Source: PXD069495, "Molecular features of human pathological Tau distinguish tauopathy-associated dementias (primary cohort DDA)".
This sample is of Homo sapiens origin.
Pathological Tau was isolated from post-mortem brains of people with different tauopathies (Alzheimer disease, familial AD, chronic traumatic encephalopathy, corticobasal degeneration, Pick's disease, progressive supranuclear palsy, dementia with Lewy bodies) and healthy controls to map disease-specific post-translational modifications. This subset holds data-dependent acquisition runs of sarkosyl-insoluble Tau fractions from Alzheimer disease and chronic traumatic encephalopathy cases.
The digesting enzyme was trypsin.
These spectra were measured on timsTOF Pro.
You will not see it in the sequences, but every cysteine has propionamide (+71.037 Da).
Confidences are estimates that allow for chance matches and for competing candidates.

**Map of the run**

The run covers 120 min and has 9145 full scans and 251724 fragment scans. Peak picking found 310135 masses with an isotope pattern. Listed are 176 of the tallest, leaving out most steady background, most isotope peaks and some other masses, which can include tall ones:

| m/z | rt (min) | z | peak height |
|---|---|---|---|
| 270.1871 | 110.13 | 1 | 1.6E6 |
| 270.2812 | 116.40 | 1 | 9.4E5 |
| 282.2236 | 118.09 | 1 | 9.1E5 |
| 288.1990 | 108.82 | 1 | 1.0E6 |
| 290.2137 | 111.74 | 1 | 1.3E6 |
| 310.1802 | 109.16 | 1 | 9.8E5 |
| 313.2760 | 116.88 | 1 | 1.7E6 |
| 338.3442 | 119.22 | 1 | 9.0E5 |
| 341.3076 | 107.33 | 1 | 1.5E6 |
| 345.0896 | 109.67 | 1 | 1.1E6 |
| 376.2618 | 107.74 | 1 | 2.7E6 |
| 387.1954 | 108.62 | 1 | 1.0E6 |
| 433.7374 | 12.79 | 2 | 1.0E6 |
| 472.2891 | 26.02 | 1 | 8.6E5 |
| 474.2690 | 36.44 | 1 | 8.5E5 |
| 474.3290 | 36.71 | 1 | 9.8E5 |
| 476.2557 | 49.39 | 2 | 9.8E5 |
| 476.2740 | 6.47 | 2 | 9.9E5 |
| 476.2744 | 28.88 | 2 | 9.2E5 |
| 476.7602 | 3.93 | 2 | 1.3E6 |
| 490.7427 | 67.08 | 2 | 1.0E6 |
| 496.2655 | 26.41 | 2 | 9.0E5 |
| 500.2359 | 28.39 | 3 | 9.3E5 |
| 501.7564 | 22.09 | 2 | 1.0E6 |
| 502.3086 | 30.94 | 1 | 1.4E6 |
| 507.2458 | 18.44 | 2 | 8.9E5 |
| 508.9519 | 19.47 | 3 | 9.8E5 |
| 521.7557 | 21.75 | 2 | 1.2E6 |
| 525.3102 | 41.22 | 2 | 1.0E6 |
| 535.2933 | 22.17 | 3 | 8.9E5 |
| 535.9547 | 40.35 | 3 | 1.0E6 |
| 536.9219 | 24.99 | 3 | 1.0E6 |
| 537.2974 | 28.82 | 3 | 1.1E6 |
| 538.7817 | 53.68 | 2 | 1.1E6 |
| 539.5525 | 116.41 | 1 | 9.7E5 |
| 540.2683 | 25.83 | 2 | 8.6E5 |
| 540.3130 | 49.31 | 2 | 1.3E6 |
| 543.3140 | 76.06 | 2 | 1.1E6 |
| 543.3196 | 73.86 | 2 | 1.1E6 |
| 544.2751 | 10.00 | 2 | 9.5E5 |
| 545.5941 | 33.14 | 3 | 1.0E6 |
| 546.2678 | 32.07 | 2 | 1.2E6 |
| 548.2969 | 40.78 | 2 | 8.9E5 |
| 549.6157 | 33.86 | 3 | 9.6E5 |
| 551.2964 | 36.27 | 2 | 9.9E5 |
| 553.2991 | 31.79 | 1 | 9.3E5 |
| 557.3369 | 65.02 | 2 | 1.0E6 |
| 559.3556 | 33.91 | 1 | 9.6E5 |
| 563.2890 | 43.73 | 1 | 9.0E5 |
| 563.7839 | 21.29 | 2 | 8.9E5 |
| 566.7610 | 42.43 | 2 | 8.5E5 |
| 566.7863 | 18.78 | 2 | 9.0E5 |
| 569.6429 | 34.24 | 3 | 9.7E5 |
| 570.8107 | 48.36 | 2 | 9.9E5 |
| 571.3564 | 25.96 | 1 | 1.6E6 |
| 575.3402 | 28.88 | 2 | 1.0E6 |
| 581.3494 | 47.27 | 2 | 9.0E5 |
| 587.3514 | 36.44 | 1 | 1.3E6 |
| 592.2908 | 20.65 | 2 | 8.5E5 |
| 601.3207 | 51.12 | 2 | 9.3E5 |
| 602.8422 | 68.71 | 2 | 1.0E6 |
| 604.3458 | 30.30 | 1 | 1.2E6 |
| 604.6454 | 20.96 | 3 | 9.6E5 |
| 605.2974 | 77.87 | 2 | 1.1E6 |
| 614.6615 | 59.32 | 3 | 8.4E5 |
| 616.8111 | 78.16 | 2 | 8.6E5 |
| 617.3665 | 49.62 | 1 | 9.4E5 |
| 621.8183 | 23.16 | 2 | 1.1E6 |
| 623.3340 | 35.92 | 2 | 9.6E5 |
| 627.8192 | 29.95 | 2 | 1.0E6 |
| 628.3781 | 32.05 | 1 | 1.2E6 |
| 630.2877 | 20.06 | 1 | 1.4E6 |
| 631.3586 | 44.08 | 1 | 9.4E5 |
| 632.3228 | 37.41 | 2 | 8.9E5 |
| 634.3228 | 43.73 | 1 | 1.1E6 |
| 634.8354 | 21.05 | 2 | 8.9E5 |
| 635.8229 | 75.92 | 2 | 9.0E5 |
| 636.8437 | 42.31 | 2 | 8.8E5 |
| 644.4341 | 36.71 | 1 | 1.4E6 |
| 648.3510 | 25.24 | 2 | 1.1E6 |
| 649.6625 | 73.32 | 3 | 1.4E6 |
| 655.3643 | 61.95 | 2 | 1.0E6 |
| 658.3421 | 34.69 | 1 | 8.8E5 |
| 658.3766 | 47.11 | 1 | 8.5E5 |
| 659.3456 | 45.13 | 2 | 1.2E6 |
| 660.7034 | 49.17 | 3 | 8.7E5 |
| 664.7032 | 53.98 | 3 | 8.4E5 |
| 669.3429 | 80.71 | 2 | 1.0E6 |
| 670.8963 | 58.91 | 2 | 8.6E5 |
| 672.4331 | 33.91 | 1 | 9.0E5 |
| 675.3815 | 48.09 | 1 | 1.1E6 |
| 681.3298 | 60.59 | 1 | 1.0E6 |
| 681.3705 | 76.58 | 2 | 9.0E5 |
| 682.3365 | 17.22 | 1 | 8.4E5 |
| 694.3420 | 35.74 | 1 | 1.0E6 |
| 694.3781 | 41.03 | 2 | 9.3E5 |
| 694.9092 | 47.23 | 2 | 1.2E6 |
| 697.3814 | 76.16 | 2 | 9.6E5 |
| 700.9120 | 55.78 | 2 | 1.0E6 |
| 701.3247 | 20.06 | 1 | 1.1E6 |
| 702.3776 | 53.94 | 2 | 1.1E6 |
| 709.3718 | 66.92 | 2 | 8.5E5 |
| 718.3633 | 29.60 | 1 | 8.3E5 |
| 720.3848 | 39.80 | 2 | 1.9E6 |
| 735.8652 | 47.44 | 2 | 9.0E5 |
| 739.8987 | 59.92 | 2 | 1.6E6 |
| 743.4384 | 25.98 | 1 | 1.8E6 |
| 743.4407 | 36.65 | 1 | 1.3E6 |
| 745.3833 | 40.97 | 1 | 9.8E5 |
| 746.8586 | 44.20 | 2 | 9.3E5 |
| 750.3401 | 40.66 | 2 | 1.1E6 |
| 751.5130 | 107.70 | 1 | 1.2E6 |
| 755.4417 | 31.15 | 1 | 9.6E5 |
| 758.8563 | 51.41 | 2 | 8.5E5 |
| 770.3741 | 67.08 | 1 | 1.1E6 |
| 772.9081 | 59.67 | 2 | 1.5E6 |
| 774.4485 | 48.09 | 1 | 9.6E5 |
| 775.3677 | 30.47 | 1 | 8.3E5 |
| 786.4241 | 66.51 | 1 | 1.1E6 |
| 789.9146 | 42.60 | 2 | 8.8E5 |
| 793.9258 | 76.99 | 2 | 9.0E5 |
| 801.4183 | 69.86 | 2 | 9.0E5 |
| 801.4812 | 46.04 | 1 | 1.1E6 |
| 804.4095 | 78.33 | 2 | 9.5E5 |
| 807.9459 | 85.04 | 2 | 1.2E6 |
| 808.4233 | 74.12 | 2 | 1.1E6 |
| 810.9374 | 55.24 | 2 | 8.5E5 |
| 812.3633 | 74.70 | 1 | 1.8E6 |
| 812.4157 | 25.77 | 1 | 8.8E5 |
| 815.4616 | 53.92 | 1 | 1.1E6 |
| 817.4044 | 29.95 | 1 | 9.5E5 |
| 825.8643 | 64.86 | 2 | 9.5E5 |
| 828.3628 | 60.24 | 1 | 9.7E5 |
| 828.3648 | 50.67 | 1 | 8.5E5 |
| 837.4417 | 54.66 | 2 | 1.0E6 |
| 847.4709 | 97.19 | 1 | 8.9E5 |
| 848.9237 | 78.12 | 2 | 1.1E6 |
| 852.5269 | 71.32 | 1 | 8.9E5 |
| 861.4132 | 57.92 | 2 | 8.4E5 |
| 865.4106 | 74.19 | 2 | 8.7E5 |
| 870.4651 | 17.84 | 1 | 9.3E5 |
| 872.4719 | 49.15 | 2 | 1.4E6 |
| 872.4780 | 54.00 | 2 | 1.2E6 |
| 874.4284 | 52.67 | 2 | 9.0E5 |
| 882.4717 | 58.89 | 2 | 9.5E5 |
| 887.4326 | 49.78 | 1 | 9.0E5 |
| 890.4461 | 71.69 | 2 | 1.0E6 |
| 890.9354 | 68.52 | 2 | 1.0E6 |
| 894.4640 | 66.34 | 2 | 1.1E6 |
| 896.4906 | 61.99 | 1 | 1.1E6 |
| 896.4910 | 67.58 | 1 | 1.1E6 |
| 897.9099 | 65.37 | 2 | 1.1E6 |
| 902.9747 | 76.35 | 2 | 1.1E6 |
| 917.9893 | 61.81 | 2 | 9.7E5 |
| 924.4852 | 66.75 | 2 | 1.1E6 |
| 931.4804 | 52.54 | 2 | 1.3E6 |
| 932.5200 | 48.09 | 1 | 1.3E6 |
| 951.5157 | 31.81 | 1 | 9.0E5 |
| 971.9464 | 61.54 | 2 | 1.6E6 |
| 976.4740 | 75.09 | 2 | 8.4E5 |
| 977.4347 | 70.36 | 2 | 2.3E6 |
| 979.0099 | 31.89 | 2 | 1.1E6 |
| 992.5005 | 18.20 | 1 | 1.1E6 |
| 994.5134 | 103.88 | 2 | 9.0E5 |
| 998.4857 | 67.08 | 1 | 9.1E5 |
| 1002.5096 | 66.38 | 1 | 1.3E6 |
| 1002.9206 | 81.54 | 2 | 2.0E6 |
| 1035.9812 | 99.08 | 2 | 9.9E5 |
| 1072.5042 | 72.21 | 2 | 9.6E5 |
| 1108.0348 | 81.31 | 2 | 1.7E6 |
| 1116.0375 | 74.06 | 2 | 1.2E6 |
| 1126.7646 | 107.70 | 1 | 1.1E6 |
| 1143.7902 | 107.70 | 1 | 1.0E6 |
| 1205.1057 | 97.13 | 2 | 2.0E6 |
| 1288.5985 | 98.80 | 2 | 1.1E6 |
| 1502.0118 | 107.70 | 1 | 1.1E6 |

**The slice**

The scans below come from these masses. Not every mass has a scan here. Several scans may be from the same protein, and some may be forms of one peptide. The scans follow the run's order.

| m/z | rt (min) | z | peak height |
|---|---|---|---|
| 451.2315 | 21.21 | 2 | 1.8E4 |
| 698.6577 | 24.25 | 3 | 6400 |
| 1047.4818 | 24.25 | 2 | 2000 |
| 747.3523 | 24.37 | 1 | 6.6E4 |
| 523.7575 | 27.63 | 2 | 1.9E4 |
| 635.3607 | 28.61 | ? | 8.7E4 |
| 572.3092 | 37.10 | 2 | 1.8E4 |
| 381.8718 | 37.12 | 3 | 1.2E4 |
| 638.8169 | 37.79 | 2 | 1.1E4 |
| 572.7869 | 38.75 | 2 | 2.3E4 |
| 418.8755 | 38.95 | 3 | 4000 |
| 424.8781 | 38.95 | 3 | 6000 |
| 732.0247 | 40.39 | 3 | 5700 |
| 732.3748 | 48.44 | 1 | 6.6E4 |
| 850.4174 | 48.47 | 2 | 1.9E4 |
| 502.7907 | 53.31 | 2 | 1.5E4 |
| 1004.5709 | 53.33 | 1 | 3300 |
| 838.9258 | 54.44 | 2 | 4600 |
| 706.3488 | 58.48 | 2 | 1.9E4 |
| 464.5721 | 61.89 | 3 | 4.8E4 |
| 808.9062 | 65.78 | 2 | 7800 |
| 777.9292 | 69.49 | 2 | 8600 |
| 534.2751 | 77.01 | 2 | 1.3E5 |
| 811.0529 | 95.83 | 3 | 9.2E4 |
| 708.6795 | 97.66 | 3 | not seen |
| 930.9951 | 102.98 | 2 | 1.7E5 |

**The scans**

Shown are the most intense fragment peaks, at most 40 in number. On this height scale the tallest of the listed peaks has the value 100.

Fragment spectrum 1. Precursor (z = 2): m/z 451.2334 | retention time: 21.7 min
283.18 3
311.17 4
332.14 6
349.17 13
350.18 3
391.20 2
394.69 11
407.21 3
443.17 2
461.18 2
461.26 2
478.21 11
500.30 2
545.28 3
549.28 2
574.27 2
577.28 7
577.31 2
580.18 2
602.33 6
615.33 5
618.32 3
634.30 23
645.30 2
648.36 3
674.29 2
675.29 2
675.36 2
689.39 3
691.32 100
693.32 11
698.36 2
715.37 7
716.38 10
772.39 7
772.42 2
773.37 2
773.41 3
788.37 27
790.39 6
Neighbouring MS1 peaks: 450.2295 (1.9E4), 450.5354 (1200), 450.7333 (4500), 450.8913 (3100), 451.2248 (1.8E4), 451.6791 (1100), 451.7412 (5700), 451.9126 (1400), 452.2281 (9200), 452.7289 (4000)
First choice: LPGGVECR
Confidence: near certain, 99%
Protein: Epithelial discoidin domain-containing receptor 1 (DDR1, Q08345)
Fragment matches:
283.18 3 unassigned
311.17 4 int PGGV
332.14 6 y2-NH3
349.17 13 y2
350.18 3 unassigned
391.20 2 unassigned
394.69 11 y7++
407.21 3 unassigned
443.17 2 unassigned
461.18 2 y3-NH3
461.26 2 unassigned
478.21 11 y3
500.30 2 unassigned
545.28 3 unassigned
549.28 2 unassigned
574.27 2 unassigned
577.28 7 y4
577.31 2 unassigned
580.18 2 unassigned
602.33 6 unassigned
615.33 5 unassigned
618.32 3 unassigned
634.30 23 y5
645.30 2 unassigned
648.36 3 unassigned
674.29 2 y6-NH3
675.29 2 unassigned
675.36 2 unassigned
689.39 3 unassigned
691.32 100 y6
693.32 11 unassigned
698.36 2 unassigned
715.37 7 unassigned
716.38 10 unassigned
772.39 7 unassigned
772.42 2 unassigned
773.37 2 unassigned
773.41 3 unassigned
788.37 27 y7
790.39 6 unassigned

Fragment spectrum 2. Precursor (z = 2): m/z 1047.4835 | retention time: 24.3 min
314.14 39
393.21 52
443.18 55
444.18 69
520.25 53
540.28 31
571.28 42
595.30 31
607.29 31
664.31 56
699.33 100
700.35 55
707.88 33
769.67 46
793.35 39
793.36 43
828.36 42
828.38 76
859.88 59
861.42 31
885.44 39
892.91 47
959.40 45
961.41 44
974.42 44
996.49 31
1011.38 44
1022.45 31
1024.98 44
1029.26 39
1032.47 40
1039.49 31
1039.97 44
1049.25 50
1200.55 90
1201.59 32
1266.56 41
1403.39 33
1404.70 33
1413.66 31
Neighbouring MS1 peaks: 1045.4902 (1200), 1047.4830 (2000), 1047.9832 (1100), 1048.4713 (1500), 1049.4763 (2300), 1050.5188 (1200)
First choice: SPEEKQEMLQTEGSQCAK
Confidence: near certain, 98%
Protein: V-type proton ATPase subunit H (ATP6V1H, Q9UI12)
Fragment matches:
314.14 39 b3
393.21 52 unassigned
443.18 55 b4
444.18 69 unassigned
520.25 53 y4
540.28 31 unassigned
571.28 42 b5
595.30 31 unassigned
607.29 31 y5
664.31 56 y6
699.33 100 b6
700.35 55 unassigned
707.88 33 unassigned
769.67 46 unassigned
793.35 39 y7
793.36 43 unassigned
828.36 42 unassigned
828.38 76 b7
859.88 59 unassigned
861.42 31 unassigned
885.44 39 unassigned
892.91 47 unassigned
959.40 45 b8
961.41 44 unassigned
974.42 44 b17++
996.49 31 unassigned
1011.38 44 unassigned
1022.45 31 y9
1024.98 44 unassigned
1029.26 39 unassigned
1032.47 40 unassigned
1039.49 31 unassigned
1039.97 44 unassigned
1049.25 50 unassigned
1200.55 90 b10
1201.59 32 unassigned
1266.56 41 y11
1403.39 33 unassigned
1404.70 33 unassigned
1413.66 31 unassigned

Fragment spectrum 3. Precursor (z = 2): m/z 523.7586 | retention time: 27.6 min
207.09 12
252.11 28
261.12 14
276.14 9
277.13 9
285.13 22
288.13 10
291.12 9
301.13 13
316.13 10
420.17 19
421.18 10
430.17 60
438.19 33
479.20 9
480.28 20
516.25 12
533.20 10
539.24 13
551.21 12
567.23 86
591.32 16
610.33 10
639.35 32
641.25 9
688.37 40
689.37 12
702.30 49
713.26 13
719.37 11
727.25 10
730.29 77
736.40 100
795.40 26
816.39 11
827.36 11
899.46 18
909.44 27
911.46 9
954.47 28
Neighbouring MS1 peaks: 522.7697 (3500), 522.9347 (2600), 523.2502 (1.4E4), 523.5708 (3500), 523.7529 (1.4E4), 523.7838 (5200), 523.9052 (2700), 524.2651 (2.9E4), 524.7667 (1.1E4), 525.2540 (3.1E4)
First choice: HNWEYLGK
Confidence: near certain, 98%
Protein: V-type proton ATPase subunit H (ATP6V1H, Q9UI12)
Fragment matches:
207.09 12 unassigned
252.11 28 b2
261.12 14 unassigned
276.14 9 unassigned
277.13 9 unassigned
285.13 22 unassigned
288.13 10 unassigned
291.12 9 unassigned
301.13 13 unassigned
316.13 10 unassigned
420.17 19 unassigned
421.18 10 unassigned
430.17 60 int NWE
438.19 33 b3
479.20 9 unassigned
480.28 20 y4
516.25 12 unassigned
533.20 10 unassigned
539.24 13 unassigned
551.21 12 unassigned
567.23 86 b4
591.32 16 y5-H2O
610.33 10 unassigned
639.35 32 unassigned
641.25 9 unassigned
688.37 40 unassigned
689.37 12 unassigned
702.30 49 a5
713.26 13 b5-NH3
719.37 11 unassigned
727.25 10 unassigned
730.29 77 b5
736.40 100 unassigned
795.40 26 y6
816.39 11 unassigned
827.36 11 unassigned
899.46 18 unassigned
909.44 27 y7
911.46 9 unassigned
954.47 28 unassigned

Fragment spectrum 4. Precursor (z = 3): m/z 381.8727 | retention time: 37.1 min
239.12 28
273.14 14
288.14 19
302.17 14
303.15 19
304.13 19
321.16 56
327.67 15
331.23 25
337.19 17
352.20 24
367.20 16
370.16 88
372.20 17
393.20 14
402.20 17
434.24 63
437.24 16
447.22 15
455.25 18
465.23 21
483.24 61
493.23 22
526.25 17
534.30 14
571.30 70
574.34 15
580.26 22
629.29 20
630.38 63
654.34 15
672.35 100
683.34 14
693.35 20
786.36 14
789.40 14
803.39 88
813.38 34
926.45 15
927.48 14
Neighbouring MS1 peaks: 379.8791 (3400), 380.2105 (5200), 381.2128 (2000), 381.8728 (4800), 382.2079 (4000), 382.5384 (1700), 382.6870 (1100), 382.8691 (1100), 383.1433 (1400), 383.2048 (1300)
First choice: INLMTHICK
Confidence: near certain, 99%
Protein: V-type proton ATPase subunit H (ATP6V1H, Q9UI12)
Fragment matches:
239.12 28 unassigned
273.14 14 unassigned
288.14 19 int IC
302.17 14 unassigned
303.15 19 y2-H2O
304.13 19 y2-NH3
321.16 56 y2
327.67 15 y5-H2O++
331.23 25 unassigned
337.19 17 unassigned
352.20 24 int THI
367.20 16 unassigned
370.16 88 int MTH
372.20 17 unassigned
393.20 14 y6-H2O++
402.20 17 y6++
434.24 63 y3
437.24 16 unassigned
447.22 15 unassigned
455.25 18 unassigned
465.23 21 unassigned
483.24 61 int LMTH
493.23 22 unassigned
526.25 17 unassigned
534.30 14 unassigned
571.30 70 y4
574.34 15 unassigned
580.26 22 unassigned
629.29 20 unassigned
630.38 63 unassigned
654.34 15 y5-H2O
672.35 100 y5
683.34 14 unassigned
693.35 20 b6-NH3
786.36 14 y6-NH3
789.40 14 unassigned
803.39 88 y6
813.38 34 unassigned
926.45 15 unassigned
927.48 14 unassigned

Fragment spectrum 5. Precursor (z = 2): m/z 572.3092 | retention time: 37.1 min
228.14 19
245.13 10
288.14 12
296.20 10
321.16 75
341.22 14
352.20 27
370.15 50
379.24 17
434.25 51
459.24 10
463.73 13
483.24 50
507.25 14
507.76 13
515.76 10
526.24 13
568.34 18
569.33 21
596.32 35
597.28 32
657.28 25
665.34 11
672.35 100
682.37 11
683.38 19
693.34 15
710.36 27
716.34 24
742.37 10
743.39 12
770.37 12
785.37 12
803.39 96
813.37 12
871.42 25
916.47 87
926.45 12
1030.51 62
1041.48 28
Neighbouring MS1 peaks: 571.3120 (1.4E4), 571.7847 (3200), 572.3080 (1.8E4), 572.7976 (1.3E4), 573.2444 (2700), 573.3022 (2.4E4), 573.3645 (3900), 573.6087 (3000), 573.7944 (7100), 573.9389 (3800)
The same neutral mass as scan 4, in a different charge state and at about the same time. Shared peaks include that scan's y2, y3, y5 and y6.
First choice: INLMTHICK
Confidence: near certain, 99%
Protein: V-type proton ATPase subunit H (ATP6V1H, Q9UI12)
Fragment matches:
228.14 19 b2
245.13 10 int LM
288.14 12 int IC
296.20 10 unassigned
321.16 75 y2
341.22 14 b3
352.20 27 int THI
370.15 50 int MTH
379.24 17 unassigned
434.25 51 y3
459.24 10 unassigned
463.73 13 unassigned
483.24 50 int LMTH
507.25 14 y8-NH3++
507.76 13 unassigned
515.76 10 y8++
526.24 13 int THIC
568.34 18 unassigned
569.33 21 unassigned
596.32 35 unassigned
597.28 32 unassigned
657.28 25 unassigned
665.34 11 unassigned
672.35 100 y5
682.37 11 a6
683.38 19 unassigned
693.34 15 b6-NH3
710.36 27 b6
716.34 24 unassigned
742.37 10 unassigned
743.39 12 unassigned
770.37 12 unassigned
785.37 12 y6-H2O
803.39 96 y6
813.37 12 unassigned
871.42 25 unassigned
916.47 87 y7
926.45 12 unassigned
1030.51 62 y8
1041.48 28 unassigned

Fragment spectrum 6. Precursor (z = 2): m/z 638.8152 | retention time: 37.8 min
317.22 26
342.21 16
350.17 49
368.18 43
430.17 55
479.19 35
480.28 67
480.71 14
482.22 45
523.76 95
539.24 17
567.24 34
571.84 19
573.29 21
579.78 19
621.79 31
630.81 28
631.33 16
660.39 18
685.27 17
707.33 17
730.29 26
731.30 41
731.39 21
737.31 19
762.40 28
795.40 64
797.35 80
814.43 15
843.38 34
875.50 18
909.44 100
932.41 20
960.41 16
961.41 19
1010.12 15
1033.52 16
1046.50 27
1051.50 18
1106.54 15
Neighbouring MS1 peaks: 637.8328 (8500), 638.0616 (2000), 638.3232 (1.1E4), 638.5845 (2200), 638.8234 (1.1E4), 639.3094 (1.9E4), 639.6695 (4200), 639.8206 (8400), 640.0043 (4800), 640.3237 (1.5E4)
Relative to scan 3, this peptide measures about 230.11 Da heavier. Shared peaks include that scan's y4, y6 and y7. Shifted by that mass: scan 3's b2 to 482.22 (b4 here), b4 to 797.35 (b6 here), b5 to 960.41 (b7 here).
First choice: MVHNWEYLGK
Confidence: near certain, 99%
Protein: V-type proton ATPase subunit H (ATP6V1H, Q9UI12)
Fragment matches:
317.22 26 y3
342.21 16 unassigned
350.17 49 b3-H2O
368.18 43 b3
430.17 55 int NWE
479.19 35 int WEY
480.28 67 y4
480.71 14 b7++
482.22 45 b4
523.76 95 y8++
539.24 17 unassigned
567.24 34 unassigned
571.84 19 unassigned
573.29 21 y9++
579.78 19 unassigned
621.79 31 unassigned
630.81 28 unassigned
631.33 16 unassigned
660.39 18 unassigned
685.27 17 unassigned
707.33 17 unassigned
730.29 26 unassigned
731.30 41 unassigned
731.39 21 unassigned
737.31 19 unassigned
762.40 28 unassigned
795.40 64 y6
797.35 80 b6
814.43 15 unassigned
843.38 34 unassigned
875.50 18 unassigned
909.44 100 y7
932.41 20 a7
960.41 16 b7
961.41 19 b7 iso1
1010.12 15 unassigned
1033.52 16 unassigned
1046.50 27 y8
1051.50 18 unassigned
1106.54 15 unassigned

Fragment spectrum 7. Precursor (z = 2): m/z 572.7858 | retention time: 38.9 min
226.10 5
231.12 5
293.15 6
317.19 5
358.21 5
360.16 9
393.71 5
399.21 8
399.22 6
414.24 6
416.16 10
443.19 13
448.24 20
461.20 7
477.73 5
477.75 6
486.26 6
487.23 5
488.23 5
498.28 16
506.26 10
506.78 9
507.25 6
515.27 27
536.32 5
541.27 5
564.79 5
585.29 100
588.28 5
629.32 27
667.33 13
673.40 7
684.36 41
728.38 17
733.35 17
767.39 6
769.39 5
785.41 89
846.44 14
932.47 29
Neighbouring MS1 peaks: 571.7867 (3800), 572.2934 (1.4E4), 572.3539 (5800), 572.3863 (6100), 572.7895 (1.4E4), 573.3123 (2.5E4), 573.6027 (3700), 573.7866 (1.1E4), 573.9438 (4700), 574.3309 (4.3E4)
First choice: DPFTVHMAAR
Confidence: near certain, 99%
Protein: V-type proton ATPase subunit H (ATP6V1H, Q9UI12)
Fragment matches:
226.10 5 unassigned
231.12 5 unassigned
293.15 6 y5++
317.19 5 y3
358.21 5 unassigned
360.16 9 b3
393.71 5 unassigned
399.21 8 unassigned
399.22 6 unassigned
414.24 6 unassigned
416.16 10 unassigned
443.19 13 b4-H2O
448.24 20 y4
461.20 7 b4
477.73 5 unassigned
477.75 6 unassigned
486.26 6 unassigned
487.23 5 unassigned
488.23 5 unassigned
498.28 16 unassigned
506.26 10 y9-H2O++
506.78 9 unassigned
507.25 6 unassigned
515.27 27 y9++
536.32 5 unassigned
541.27 5 unassigned
564.79 5 unassigned
585.29 100 y5
588.28 5 unassigned
629.32 27 unassigned
667.33 13 unassigned
673.40 7 unassigned
684.36 41 y6
728.38 17 unassigned
733.35 17 unassigned
767.39 6 y7-H2O
769.39 5 unassigned
785.41 89 y7
846.44 14 unassigned
932.47 29 y8

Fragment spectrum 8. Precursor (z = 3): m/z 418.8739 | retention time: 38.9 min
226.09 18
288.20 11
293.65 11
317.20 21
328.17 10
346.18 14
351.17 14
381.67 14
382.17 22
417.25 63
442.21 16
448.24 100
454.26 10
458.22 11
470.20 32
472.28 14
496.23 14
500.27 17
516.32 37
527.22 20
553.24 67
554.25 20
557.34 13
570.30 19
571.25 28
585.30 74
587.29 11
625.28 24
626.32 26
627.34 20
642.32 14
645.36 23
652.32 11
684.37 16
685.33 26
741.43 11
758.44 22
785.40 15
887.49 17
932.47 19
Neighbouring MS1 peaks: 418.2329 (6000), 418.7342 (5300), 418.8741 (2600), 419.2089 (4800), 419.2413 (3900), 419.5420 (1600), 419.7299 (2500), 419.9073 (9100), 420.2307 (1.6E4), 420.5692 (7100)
Against scan 7, this peptide measures about 110.04 Da heavier. Recurring here: scan 7's y3, y4, y5, y6, y7 and y8. Shifted by that mass: scan 7's b3 to 470.20 (b4 here), b4 to 571.25 (b5 here).
First choice: QD[Dehydrated]PFTVHMAAR
Confidence: very likely, 85%
Next best: anything else, long shot, 15%
Protein: V-type proton ATPase subunit H (ATP6V1H, Q9UI12)
Fragment matches:
226.09 18 unassigned
288.20 11 unassigned
293.65 11 unassigned
317.20 21 y3
328.17 10 int PFT-H2O
346.18 14 int PFT
351.17 14 unassigned
381.67 14 unassigned
382.17 22 unassigned
417.25 63 unassigned
442.21 16 a4
448.24 100 y4
454.26 10 unassigned
458.22 11 y8-NH3++
470.20 32 b4
472.28 14 unassigned
496.23 14 b9-H2O++
500.27 17 unassigned
516.32 37 unassigned
527.22 20 unassigned
553.24 67 b5-H2O
554.25 20 unassigned
557.34 13 unassigned
570.30 19 unassigned
571.25 28 b5
585.30 74 y5
587.29 11 unassigned
625.28 24 unassigned
626.32 26 unassigned
627.34 20 unassigned
642.32 14 unassigned
645.36 23 unassigned
652.32 11 b6-H2O
684.37 16 y6
685.33 26 unassigned
741.43 11 unassigned
758.44 22 unassigned
785.40 15 y7
887.49 17 unassigned
932.47 19 y8

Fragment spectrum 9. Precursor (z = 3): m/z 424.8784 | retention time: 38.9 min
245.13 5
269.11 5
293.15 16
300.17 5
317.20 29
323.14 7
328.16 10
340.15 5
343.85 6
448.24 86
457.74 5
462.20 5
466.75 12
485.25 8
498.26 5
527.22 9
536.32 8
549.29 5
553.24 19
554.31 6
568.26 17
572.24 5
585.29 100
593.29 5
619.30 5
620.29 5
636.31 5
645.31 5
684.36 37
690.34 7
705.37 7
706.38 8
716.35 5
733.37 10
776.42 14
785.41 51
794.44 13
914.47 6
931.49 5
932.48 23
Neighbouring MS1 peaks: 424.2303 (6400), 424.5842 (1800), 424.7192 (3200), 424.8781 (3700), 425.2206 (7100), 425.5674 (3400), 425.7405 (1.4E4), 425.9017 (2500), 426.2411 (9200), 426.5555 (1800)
Against scan 8, this peptide measures about 18.01 Da heavier. Shared peaks include scan 8's y3, y4, y5, y6, y7 and y8.
First choice: QDPFTVHMAAR
Confidence: near certain, 99%
Protein: V-type proton ATPase subunit H (ATP6V1H, Q9UI12)
Fragment matches:
245.13 5 int PF
269.11 5 unassigned
293.15 16 y5++
300.17 5 y3-NH3
317.20 29 y3
323.14 7 b3-H2O
328.16 10 unassigned
340.15 5 int HMA
343.85 6 y9+++
448.24 86 y4
457.74 5 y8-H2O++
462.20 5 unassigned
466.75 12 y8++
485.25 8 int FTVH
498.26 5 unassigned
527.22 9 unassigned
536.32 8 unassigned
549.29 5 unassigned
553.24 19 unassigned
554.31 6 unassigned
568.26 17 y5-NH3
572.24 5 b5-NH3
585.29 100 y5
593.29 5 unassigned
619.30 5 unassigned
620.29 5 unassigned
636.31 5 unassigned
645.31 5 unassigned
684.36 37 y6
690.34 7 unassigned
705.37 7 unassigned
706.38 8 unassigned
716.35 5 unassigned
733.37 10 unassigned
776.42 14 unassigned
785.41 51 y7
794.44 13 unassigned
914.47 6 y8-H2O
931.49 5 unassigned
932.48 23 y8

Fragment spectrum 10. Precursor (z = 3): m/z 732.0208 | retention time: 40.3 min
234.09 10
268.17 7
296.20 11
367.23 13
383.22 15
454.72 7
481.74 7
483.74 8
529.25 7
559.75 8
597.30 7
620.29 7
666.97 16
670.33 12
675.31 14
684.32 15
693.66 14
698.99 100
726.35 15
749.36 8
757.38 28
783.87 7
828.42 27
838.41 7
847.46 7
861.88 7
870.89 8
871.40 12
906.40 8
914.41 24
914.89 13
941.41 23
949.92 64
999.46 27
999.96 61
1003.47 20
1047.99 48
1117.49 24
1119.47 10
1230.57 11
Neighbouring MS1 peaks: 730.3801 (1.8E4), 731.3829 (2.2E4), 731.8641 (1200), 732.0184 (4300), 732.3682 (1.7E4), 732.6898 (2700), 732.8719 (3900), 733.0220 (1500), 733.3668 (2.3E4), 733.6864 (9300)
First choice: VPVASCAQHLDCASCLAHR
Confidence: near certain, 99%
Protein: Plexin-B1 (PLXNB1, O43157)
Fragment matches:
234.09 10 unassigned
268.17 7 unassigned
296.20 11 b3
367.23 13 b4
383.22 15 y3
454.72 7 unassigned
481.74 7 unassigned
483.74 8 unassigned
529.25 7 int PVASC
559.75 8 unassigned
597.30 7 unassigned
620.29 7 unassigned
666.97 16 unassigned
670.33 12 unassigned
675.31 14 unassigned
684.32 15 y11++
693.66 14 unassigned
698.99 100 y18+++
726.35 15 unassigned
749.36 8 unassigned
757.38 28 y6
783.87 7 y13++
828.42 27 y7
838.41 7 unassigned
847.46 7 unassigned
861.88 7 y14-H2O++
870.89 8 y14++
871.40 12 y14++ iso1
906.40 8 unassigned
914.41 24 y15++
914.89 13 unassigned
941.41 23 y16-NH3++
949.92 64 y16++
999.46 27 y17++
999.96 61 y17++ iso1
1003.47 20 unassigned
1047.99 48 y18++
1117.49 24 y9
1119.47 10 unassigned
1230.57 11 y10

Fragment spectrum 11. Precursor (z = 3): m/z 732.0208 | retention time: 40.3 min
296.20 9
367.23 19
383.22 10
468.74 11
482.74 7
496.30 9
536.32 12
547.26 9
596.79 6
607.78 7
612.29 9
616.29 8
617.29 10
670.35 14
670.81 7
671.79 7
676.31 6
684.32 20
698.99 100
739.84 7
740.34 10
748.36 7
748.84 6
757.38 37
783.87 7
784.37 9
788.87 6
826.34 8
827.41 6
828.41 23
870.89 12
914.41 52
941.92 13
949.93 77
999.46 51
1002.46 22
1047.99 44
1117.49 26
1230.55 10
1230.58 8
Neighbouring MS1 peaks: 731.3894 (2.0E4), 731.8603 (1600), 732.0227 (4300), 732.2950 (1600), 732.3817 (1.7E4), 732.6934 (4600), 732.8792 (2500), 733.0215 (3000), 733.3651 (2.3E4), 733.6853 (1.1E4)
Same precursor as scan 10 and at about the same time. Recurring here: that scan's y11++, y13++, y14++, y15++, y16++, y17++, y18++ and y18+++.
First choice: VPVASCAQHLDCASCLAHR
Confidence: near certain, 99%
Protein: Plexin-B1 (PLXNB1, O43157)
Fragment matches:
296.20 9 b3
367.23 19 b4
383.22 10 y3
468.74 11 unassigned
482.74 7 b9++
496.30 9 y4
536.32 12 unassigned
547.26 9 unassigned
596.79 6 b11++
607.78 7 unassigned
612.29 9 unassigned
616.29 8 unassigned
617.29 10 unassigned
670.35 14 y5
670.81 7 unassigned
671.79 7 unassigned
676.31 6 unassigned
684.32 20 y11++
698.99 100 y18+++
739.84 7 y12-NH3++
740.34 10 y12-NH3++ iso1
748.36 7 y12++
748.84 6 unassigned
757.38 37 y6
783.87 7 y13++
784.37 9 y13++ iso1
788.87 6 unassigned
826.34 8 unassigned
827.41 6 b8
828.41 23 y7
870.89 12 y14++
914.41 52 y15++
941.92 13 unassigned
949.93 77 y16++
999.46 51 y17++
1002.46 22 y8
1047.99 44 y18++
1117.49 26 y9
1230.55 10 unassigned
1230.58 8 y10

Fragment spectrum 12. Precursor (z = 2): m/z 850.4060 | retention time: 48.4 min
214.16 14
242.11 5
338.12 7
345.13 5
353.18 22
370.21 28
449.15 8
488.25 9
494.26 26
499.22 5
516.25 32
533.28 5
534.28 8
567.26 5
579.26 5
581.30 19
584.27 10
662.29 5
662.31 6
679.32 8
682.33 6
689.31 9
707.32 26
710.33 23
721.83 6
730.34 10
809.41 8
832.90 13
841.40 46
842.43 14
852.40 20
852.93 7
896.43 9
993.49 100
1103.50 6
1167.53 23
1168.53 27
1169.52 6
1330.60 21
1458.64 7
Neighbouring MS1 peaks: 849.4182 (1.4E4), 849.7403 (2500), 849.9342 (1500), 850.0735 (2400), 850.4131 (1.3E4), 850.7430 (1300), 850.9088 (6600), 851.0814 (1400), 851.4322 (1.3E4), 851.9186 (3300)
First choice: QLQYCPSVESPYSK
Confidence: near certain, 99%
Protein: Catenin delta-2 (CTNND2, Q9UQB3)
Fragment matches:
214.16 14 a2
242.11 5 unassigned
338.12 7 int YC
345.13 5 unassigned
353.18 22 b3-NH3
370.21 28 b3
449.15 8 unassigned
488.25 9 y9-H2O++
494.26 26 y4
499.22 5 unassigned
516.25 32 b4-NH3
533.28 5 b4
534.28 8 unassigned
567.26 5 unassigned
579.26 5 int LQYC
581.30 19 y5
584.27 10 y10++
662.29 5 unassigned
662.31 6 unassigned
679.32 8 a5
682.33 6 unassigned
689.31 9 b5-H2O
707.32 26 b5
710.33 23 y6
721.83 6 unassigned
730.34 10 unassigned
809.41 8 y7
832.90 13 unassigned
841.40 46 parent-H2O++
842.43 14 unassigned
852.40 20 unassigned
852.93 7 unassigned
896.43 9 y8
993.49 100 y9
1103.50 6 unassigned
1167.53 23 y10
1168.53 27 y10 iso1
1169.52 6 unassigned
1330.60 21 y11
1458.64 7 y12

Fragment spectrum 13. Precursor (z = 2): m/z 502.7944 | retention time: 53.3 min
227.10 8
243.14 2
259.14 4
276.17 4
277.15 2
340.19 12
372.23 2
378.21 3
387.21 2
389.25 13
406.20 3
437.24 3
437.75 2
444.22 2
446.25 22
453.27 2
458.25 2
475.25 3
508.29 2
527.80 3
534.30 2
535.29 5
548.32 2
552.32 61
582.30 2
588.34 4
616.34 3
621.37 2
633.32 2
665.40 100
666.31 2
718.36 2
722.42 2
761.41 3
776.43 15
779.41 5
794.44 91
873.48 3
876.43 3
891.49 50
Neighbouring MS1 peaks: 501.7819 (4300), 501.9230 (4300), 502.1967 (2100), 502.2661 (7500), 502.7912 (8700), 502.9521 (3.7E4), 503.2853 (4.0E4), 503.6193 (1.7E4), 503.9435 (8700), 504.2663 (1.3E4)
First choice: IPEIYLTR
Confidence: very likely, 90%
Next best: LPEIYLTR, long shot, 5%
These differ only by I and L, which have the same mass.
Protein: Plexin-B1 (PLXNB1, O43157) (or a close relative)
Fragment matches (top candidate):
227.10 8 int PE
243.14 2 int EI
259.14 4 y2-NH3
276.17 4 y2
277.15 2 int IY
340.19 12 b3
372.23 2 y3-NH3
378.21 3 int YLT
387.21 2 unassigned
389.25 13 y3
406.20 3 int EIY
437.24 3 y7-H2O++
437.75 2 unassigned
444.22 2 unassigned
446.25 22 y7++
453.27 2 b4
458.25 2 unassigned
475.25 3 unassigned
508.29 2 unassigned
527.80 3 unassigned
534.30 2 y4-H2O
535.29 5 y4-NH3
548.32 2 unassigned
552.32 61 y4
582.30 2 unassigned
588.34 4 a5
616.34 3 b5
621.37 2 unassigned
633.32 2 unassigned
665.40 100 y5
666.31 2 unassigned
718.36 2 unassigned
722.42 2 unassigned
761.41 3 unassigned
776.43 15 y6-H2O
779.41 5 unassigned
794.44 91 y6
873.48 3 y7-H2O
876.43 3 unassigned
891.49 50 y7

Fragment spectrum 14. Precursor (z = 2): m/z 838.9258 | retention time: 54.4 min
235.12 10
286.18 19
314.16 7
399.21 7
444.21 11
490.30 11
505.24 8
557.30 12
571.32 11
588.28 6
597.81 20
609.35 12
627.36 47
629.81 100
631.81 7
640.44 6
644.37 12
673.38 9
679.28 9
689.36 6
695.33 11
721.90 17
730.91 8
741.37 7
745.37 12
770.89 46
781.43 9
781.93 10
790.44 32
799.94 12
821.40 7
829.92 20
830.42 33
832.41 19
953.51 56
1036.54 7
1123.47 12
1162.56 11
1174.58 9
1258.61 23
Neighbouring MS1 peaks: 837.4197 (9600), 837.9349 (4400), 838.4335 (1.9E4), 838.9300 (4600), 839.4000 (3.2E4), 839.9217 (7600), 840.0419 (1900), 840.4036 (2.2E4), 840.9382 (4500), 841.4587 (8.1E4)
First choice: QVFQQTISCPEGLR
Confidence: very likely, 90%
Protein: Interferon regulatory factor 3 (IRF3, Q14653)
Fragment matches:
235.12 10 unassigned
286.18 19 unassigned
314.16 7 unassigned
399.21 7 unassigned
444.21 11 unassigned
490.30 11 unassigned
505.24 8 unassigned
557.30 12 unassigned
571.32 11 y5
588.28 6 unassigned
597.81 20 unassigned
609.35 12 unassigned
627.36 47 unassigned
629.81 100 unassigned
631.81 7 unassigned
640.44 6 unassigned
644.37 12 unassigned
673.38 9 unassigned
679.28 9 unassigned
689.36 6 unassigned
695.33 11 unassigned
721.90 17 unassigned
730.91 8 unassigned
741.37 7 unassigned
745.37 12 y6
770.89 46 unassigned
781.43 9 unassigned
781.93 10 unassigned
790.44 32 unassigned
799.94 12 unassigned
821.40 7 unassigned
829.92 20 parent-H2O++
830.42 33 parent-NH3++
832.41 19 y7
953.51 56 unassigned
1036.54 7 unassigned
1123.47 12 unassigned
1162.56 11 unassigned
1174.58 9 y10
1258.61 23 unassigned

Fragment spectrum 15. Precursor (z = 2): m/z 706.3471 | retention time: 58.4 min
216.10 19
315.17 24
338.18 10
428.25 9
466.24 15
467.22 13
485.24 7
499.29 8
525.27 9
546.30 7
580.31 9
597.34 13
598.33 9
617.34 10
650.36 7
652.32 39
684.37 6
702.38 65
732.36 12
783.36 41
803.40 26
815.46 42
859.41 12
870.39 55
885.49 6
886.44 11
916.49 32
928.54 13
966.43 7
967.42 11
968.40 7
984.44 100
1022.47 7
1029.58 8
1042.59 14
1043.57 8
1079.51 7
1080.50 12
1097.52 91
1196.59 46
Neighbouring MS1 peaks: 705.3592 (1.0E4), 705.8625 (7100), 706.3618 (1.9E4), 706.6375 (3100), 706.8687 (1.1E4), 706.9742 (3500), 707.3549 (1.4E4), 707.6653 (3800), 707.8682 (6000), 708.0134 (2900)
First choice: SQVLNSMWQYR
Confidence: near certain, 99%
Protein: Catenin delta-2 (CTNND2, Q9UQB3)
Fragment matches:
216.10 19 b2
315.17 24 b3
338.18 10 y2
428.25 9 b4
466.24 15 y3
467.22 13 unassigned
485.24 7 unassigned
499.29 8 unassigned
525.27 9 b5-NH3
546.30 7 unassigned
580.31 9 unassigned
597.34 13 unassigned
598.33 9 unassigned
617.34 10 unassigned
650.36 7 unassigned
652.32 39 y4
684.37 6 unassigned
702.38 65 unassigned
732.36 12 unassigned
783.36 41 y5
803.40 26 unassigned
815.46 42 unassigned
859.41 12 unassigned
870.39 55 y6
885.49 6 unassigned
886.44 11 unassigned
916.49 32 unassigned
928.54 13 unassigned
966.43 7 y7-H2O
967.42 11 y7-NH3
968.40 7 unassigned
984.44 100 y7
1022.47 7 unassigned
1029.58 8 unassigned
1042.59 14 unassigned
1043.57 8 unassigned
1079.51 7 y8-H2O
1080.50 12 y8-NH3
1097.52 91 y8
1196.59 46 y9

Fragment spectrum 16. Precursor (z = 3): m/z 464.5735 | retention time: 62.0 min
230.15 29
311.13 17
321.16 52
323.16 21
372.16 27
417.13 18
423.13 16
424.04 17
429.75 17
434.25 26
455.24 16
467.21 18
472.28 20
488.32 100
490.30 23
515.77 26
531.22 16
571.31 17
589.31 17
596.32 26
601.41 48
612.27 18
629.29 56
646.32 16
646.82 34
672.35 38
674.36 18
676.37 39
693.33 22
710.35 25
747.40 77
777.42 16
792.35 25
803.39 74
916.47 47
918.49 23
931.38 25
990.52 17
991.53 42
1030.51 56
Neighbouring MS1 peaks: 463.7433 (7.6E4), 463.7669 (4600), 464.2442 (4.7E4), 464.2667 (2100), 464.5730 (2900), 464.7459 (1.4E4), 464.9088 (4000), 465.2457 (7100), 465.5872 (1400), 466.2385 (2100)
Compared with scan 5, the neutral mass is about 248.09 Da heavier. Shared peaks include scan 5's y2, y3, y5, y6, y7, y8 and y8++.
First choice: TFINLMTHICK
Confidence: very likely, 90%
Protein: V-type proton ATPase subunit H (ATP6V1H, Q9UI12)
Fragment matches:
230.15 29 unassigned
311.13 17 unassigned
321.16 52 y2
323.16 21 unassigned
372.16 27 unassigned
417.13 18 unassigned
423.13 16 unassigned
424.04 17 unassigned
429.75 17 unassigned
434.25 26 y3
455.24 16 unassigned
467.21 18 unassigned
472.28 20 unassigned
488.32 100 unassigned
490.30 23 unassigned
515.77 26 y8++
531.22 16 unassigned
571.31 17 y4
589.31 17 unassigned
596.32 26 unassigned
601.41 48 unassigned
612.27 18 unassigned
629.29 56 unassigned
646.32 16 unassigned
646.82 34 unassigned
672.35 38 y5
674.36 18 unassigned
676.37 39 unassigned
693.33 22 unassigned
710.35 25 unassigned
747.40 77 unassigned
777.42 16 unassigned
792.35 25 unassigned
803.39 74 y6
916.47 47 y7
918.49 23 unassigned
931.38 25 unassigned
990.52 17 unassigned
991.53 42 unassigned
1030.51 56 y8

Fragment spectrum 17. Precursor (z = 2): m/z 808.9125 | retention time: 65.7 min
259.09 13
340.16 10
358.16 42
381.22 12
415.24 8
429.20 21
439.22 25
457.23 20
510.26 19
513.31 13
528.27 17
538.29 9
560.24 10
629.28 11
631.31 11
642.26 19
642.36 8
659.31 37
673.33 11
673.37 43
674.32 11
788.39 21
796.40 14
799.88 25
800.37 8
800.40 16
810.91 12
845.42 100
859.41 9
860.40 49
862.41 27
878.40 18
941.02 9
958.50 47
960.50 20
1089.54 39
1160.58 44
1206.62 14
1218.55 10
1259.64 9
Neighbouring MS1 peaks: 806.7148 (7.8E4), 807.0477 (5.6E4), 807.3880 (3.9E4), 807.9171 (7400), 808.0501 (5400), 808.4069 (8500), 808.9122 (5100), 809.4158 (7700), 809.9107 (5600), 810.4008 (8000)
First choice: EEVVAMIGDGPCVVK
Confidence: near certain, 99%
Protein: Plexin-B1 (PLXNB1, O43157)
Fragment matches:
259.09 13 b2
340.16 10 b3-H2O
358.16 42 b3
381.22 12 unassigned
415.24 8 unassigned
429.20 21 unassigned
439.22 25 b4-H2O
457.23 20 b4
510.26 19 b5-H2O
513.31 13 unassigned
528.27 17 b5
538.29 9 unassigned
560.24 10 unassigned
629.28 11 unassigned
631.31 11 a6
642.26 19 unassigned
642.36 8 unassigned
659.31 37 b6
673.33 11 unassigned
673.37 43 y6
674.32 11 unassigned
788.39 21 y7
796.40 14 unassigned
799.88 25 unassigned
800.37 8 unassigned
800.40 16 parent-NH3++
810.91 12 unassigned
845.42 100 y8
859.41 9 unassigned
860.40 49 unassigned
862.41 27 unassigned
878.40 18 unassigned
941.02 9 unassigned
958.50 47 y9
960.50 20 unassigned
1089.54 39 y10
1160.58 44 y11
1206.62 14 unassigned
1218.55 10 unassigned
1259.64 9 y12

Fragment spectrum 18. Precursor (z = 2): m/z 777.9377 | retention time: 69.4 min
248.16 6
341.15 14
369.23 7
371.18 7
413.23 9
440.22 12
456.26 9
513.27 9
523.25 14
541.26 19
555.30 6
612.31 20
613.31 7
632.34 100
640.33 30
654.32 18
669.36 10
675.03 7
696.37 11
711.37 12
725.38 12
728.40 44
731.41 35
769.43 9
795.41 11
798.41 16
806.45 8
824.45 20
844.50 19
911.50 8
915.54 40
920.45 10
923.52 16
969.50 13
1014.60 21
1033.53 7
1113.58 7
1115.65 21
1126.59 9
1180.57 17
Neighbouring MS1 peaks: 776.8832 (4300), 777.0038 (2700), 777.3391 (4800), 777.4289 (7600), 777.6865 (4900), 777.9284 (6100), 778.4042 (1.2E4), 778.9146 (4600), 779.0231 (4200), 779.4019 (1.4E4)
First choice: VPDGATVALVPCLTK
Confidence: near certain, 99%
Protein: Plexin-B1 (PLXNB1, O43157)
Fragment matches:
248.16 6 y2
341.15 14 int PDGA
369.23 7 unassigned
371.18 7 int VPC
413.23 9 unassigned
440.22 12 b5
456.26 9 unassigned
513.27 9 a6
523.25 14 b6-H2O
541.26 19 b6
555.30 6 unassigned
612.31 20 unassigned
613.31 7 unassigned
632.34 100 y5
640.33 30 b7
654.32 18 unassigned
669.36 10 unassigned
675.03 7 unassigned
696.37 11 unassigned
711.37 12 b8
725.38 12 unassigned
728.40 44 y14++
731.41 35 y6
769.43 9 unassigned
795.41 11 unassigned
798.41 16 unassigned
806.45 8 b9-H2O
824.45 20 b9
844.50 19 y7
911.50 8 unassigned
915.54 40 y8
920.45 10 unassigned
923.52 16 b10
969.50 13 unassigned
1014.60 21 y9
1033.53 7 unassigned
1113.58 7 unassigned
1115.65 21 y10
1126.59 9 unassigned
1180.57 17 unassigned

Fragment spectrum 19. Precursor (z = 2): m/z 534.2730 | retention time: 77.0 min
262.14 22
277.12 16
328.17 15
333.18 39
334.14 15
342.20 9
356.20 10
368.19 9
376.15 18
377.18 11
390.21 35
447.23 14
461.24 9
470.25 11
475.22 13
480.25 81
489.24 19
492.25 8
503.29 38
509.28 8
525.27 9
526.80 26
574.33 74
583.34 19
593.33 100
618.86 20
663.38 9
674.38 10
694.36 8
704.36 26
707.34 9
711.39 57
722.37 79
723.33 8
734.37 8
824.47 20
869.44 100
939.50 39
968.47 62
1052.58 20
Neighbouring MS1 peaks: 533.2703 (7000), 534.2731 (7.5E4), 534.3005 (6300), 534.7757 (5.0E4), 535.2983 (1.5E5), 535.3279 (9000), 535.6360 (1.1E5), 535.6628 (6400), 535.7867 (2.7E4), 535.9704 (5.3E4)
First choice: ITMELFSNI
Confidence: near certain, 98%
Protein: E3 SUMO-protein ligase RanBP2 (RANBP2, P49792)
Fragment matches:
262.14 22 unassigned
277.12 16 unassigned
328.17 15 b3-H2O
333.18 39 y3
334.14 15 unassigned
342.20 9 unassigned
356.20 10 unassigned
368.19 9 unassigned
376.15 18 unassigned
377.18 11 unassigned
390.21 35 unassigned
447.23 14 a4
461.24 9 unassigned
470.25 11 unassigned
475.22 13 b4
480.25 81 y4
489.24 19 unassigned
492.25 8 unassigned
503.29 38 unassigned
509.28 8 unassigned
525.27 9 parent-H2O++
526.80 26 unassigned
574.33 74 unassigned
583.34 19 unassigned
593.33 100 y5
618.86 20 unassigned
663.38 9 unassigned
674.38 10 unassigned
694.36 8 unassigned
704.36 26 y6-H2O
707.34 9 unassigned
711.39 57 unassigned
722.37 79 y6
723.33 8 unassigned
734.37 8 unassigned
824.47 20 unassigned
869.44 100 unassigned
939.50 39 unassigned
968.47 62 unassigned
1052.58 20 unassigned

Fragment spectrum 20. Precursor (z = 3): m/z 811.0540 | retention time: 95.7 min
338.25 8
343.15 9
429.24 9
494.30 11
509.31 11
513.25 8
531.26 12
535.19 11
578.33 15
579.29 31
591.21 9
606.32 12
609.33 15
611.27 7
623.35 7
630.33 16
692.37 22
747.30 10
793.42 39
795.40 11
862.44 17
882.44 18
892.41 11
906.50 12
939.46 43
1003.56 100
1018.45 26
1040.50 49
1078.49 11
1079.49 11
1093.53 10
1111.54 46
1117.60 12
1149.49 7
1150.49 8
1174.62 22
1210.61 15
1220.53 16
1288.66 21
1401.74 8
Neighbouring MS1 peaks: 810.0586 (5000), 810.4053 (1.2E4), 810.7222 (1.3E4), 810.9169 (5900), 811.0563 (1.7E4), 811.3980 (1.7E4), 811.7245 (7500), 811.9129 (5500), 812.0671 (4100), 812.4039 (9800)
First choice: no reliable match
Some peaks fit a peptide that may have been co-isolated: VSCLGVTDDGMAVATGSWDSFLK, 3+, precursor 810.72. Ions: y4 494.30, b5 531.26, y5 609.33, b6 630.33, y6 795.40, y7 882.44, y8 939.46, b10 1018.45, y9 1040.50, y10 1111.54, b11 1149.49, y11 1210.61, b12 1220.53

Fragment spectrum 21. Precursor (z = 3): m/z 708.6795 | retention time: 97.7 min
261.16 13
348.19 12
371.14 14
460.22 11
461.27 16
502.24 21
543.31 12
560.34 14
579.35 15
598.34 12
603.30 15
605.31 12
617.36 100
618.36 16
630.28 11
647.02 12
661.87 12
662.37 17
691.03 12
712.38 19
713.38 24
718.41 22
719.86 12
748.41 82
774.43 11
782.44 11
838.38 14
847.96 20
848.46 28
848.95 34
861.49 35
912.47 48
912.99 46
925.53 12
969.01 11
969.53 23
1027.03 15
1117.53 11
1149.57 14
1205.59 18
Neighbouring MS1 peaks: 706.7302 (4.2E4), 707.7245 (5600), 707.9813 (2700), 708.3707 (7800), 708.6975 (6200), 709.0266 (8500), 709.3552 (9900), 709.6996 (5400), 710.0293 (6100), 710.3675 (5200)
First choice: FAWVEADGVNCIMGVLSNK
Confidence: very likely, 90%
Protein: V-type proton ATPase subunit H (ATP6V1H, Q9UI12)
Fragment matches:
261.16 13 y2
348.19 12 y3
371.14 14 unassigned
460.22 11 unassigned
461.27 16 y4
502.24 21 unassigned
543.31 12 y5-NH3
560.34 14 y5
579.35 15 unassigned
598.34 12 unassigned
603.30 15 unassigned
605.31 12 unassigned
617.36 100 y6
618.36 16 unassigned
630.28 11 unassigned
647.02 12 unassigned
661.87 12 unassigned
662.37 17 unassigned
691.03 12 unassigned
712.38 19 unassigned
713.38 24 unassigned
718.41 22 unassigned
719.86 12 unassigned
748.41 82 y7
774.43 11 unassigned
782.44 11 unassigned
838.38 14 unassigned
847.96 20 unassigned
848.46 28 unassigned
848.95 34 unassigned
861.49 35 y8
912.47 48 unassigned
912.99 46 unassigned
925.53 12 unassigned
969.01 11 unassigned
969.53 23 unassigned
1027.03 15 unassigned
1117.53 11 unassigned
1149.57 14 y10
1205.59 18 unassigned

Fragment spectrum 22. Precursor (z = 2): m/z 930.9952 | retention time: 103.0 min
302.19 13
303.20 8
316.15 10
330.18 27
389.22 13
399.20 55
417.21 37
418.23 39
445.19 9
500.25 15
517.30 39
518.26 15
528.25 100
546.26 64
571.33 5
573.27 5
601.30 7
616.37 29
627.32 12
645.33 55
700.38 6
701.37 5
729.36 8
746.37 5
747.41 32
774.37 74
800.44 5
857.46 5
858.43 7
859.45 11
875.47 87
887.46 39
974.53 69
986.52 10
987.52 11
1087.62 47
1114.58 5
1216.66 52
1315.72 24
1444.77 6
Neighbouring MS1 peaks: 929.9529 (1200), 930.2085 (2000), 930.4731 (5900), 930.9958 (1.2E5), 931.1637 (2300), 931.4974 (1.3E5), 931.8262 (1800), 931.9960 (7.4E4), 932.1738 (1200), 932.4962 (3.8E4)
First choice: IVEVFGTEVLLENGDIN
Confidence: toss-up, 55%
Next best: anything else, toss-up, 45%
Protein: Dephospho-CoA kinase domain-containing protein (DCAKD, Q8WVC6), if the peptide is right
Fragment matches:
302.19 13 unassigned
303.20 8 unassigned
316.15 10 unassigned
330.18 27 unassigned
389.22 13 unassigned
399.20 55 unassigned
417.21 37 unassigned
418.23 39 unassigned
445.19 9 unassigned
500.25 15 unassigned
517.30 39 unassigned
518.26 15 unassigned
528.25 100 unassigned
546.26 64 unassigned
571.33 5 unassigned
573.27 5 unassigned
601.30 7 unassigned
616.37 29 unassigned
627.32 12 unassigned
645.33 55 unassigned
700.38 6 unassigned
701.37 5 unassigned
729.36 8 unassigned
746.37 5 unassigned
747.41 32 unassigned
774.37 74 y7
800.44 5 unassigned
857.46 5 b8-H2O
858.43 7 unassigned
859.45 11 unassigned
875.47 87 b8
887.46 39 y8
974.53 69 b9
986.52 10 y9
987.52 11 y9 iso1
1087.62 47 b10
1114.58 5 unassigned
1216.66 52 unassigned
1315.72 24 unassigned
1444.77 6 unassigned

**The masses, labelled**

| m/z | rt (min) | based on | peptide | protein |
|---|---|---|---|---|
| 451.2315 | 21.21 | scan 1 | LPGGVECR | DDR1 |
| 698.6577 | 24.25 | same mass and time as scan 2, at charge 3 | SPEEKQEMLQTEGSQCAK | ATP6V1H |
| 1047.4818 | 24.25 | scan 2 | SPEEKQEMLQTEGSQCAK | ATP6V1H |
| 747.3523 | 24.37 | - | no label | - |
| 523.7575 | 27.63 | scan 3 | HNWEYLGK | ATP6V1H |
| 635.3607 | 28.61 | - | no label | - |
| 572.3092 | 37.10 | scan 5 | INLMTHICK | ATP6V1H |
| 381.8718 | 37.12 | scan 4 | INLMTHICK | ATP6V1H |
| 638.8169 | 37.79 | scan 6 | MVHNWEYLGK | ATP6V1H |
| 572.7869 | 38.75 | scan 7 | DPFTVHMAAR | ATP6V1H |
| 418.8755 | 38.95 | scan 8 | QD[Dehydrated]PFTVHMAAR | ATP6V1H |
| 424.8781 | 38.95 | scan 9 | QDPFTVHMAAR | ATP6V1H |
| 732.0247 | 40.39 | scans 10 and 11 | VPVASCAQHLDCASCLAHR | PLXNB1 |
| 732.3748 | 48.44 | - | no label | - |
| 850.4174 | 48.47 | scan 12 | QLQYCPSVESPYSK | CTNND2 |
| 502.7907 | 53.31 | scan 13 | IPEIYLTR | PLXNB1 (or a close relative) |
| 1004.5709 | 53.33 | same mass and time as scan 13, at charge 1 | IPEIYLTR | PLXNB1 (or a close relative) |
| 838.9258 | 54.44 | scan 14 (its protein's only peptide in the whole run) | QVFQQTISCPEGLR | IRF3 (rests on one peptide) |
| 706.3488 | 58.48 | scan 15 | SQVLNSMWQYR | CTNND2 |
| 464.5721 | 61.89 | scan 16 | TFINLMTHICK | ATP6V1H |
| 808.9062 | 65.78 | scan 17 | EEVVAMIGDGPCVVK | PLXNB1 |
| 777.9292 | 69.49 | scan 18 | VPDGATVALVPCLTK | PLXNB1 |
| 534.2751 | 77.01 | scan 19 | ITMELFSNI | RANBP2 |
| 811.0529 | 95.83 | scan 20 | no label | - |
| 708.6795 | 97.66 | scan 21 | FAWVEADGVNCIMGVLSNK | ATP6V1H |
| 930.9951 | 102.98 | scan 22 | IVEVFGTEVLLENGDIN (uncertain) | DCAKD, if the peptide is right |

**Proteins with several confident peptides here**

- Scans 2, 3, 4, 5, 6, 7, 8, 9, 16 and 21: 8 peptides of V-type proton ATPase subunit H (ATP6V1H, Q9UI12). These scans cover residues 58-86, 133-143, 216-234 and 460-469 of its 483 residues.
- Scans 10, 11, 13, 17 and 18: 4 peptides of Plexin-B1 (PLXNB1, O43157). These scans cover residues 477-495, 1414-1428, 1841-1855 and 1914-1921 of its 2135 residues. 1 of the peptides could also come from a close relative.
- Scans 12 and 15: 2 peptides of Catenin delta-2 (CTNND2, Q9UQB3). These scans cover residues 505-518 and 1010-1020 of its 1225 residues.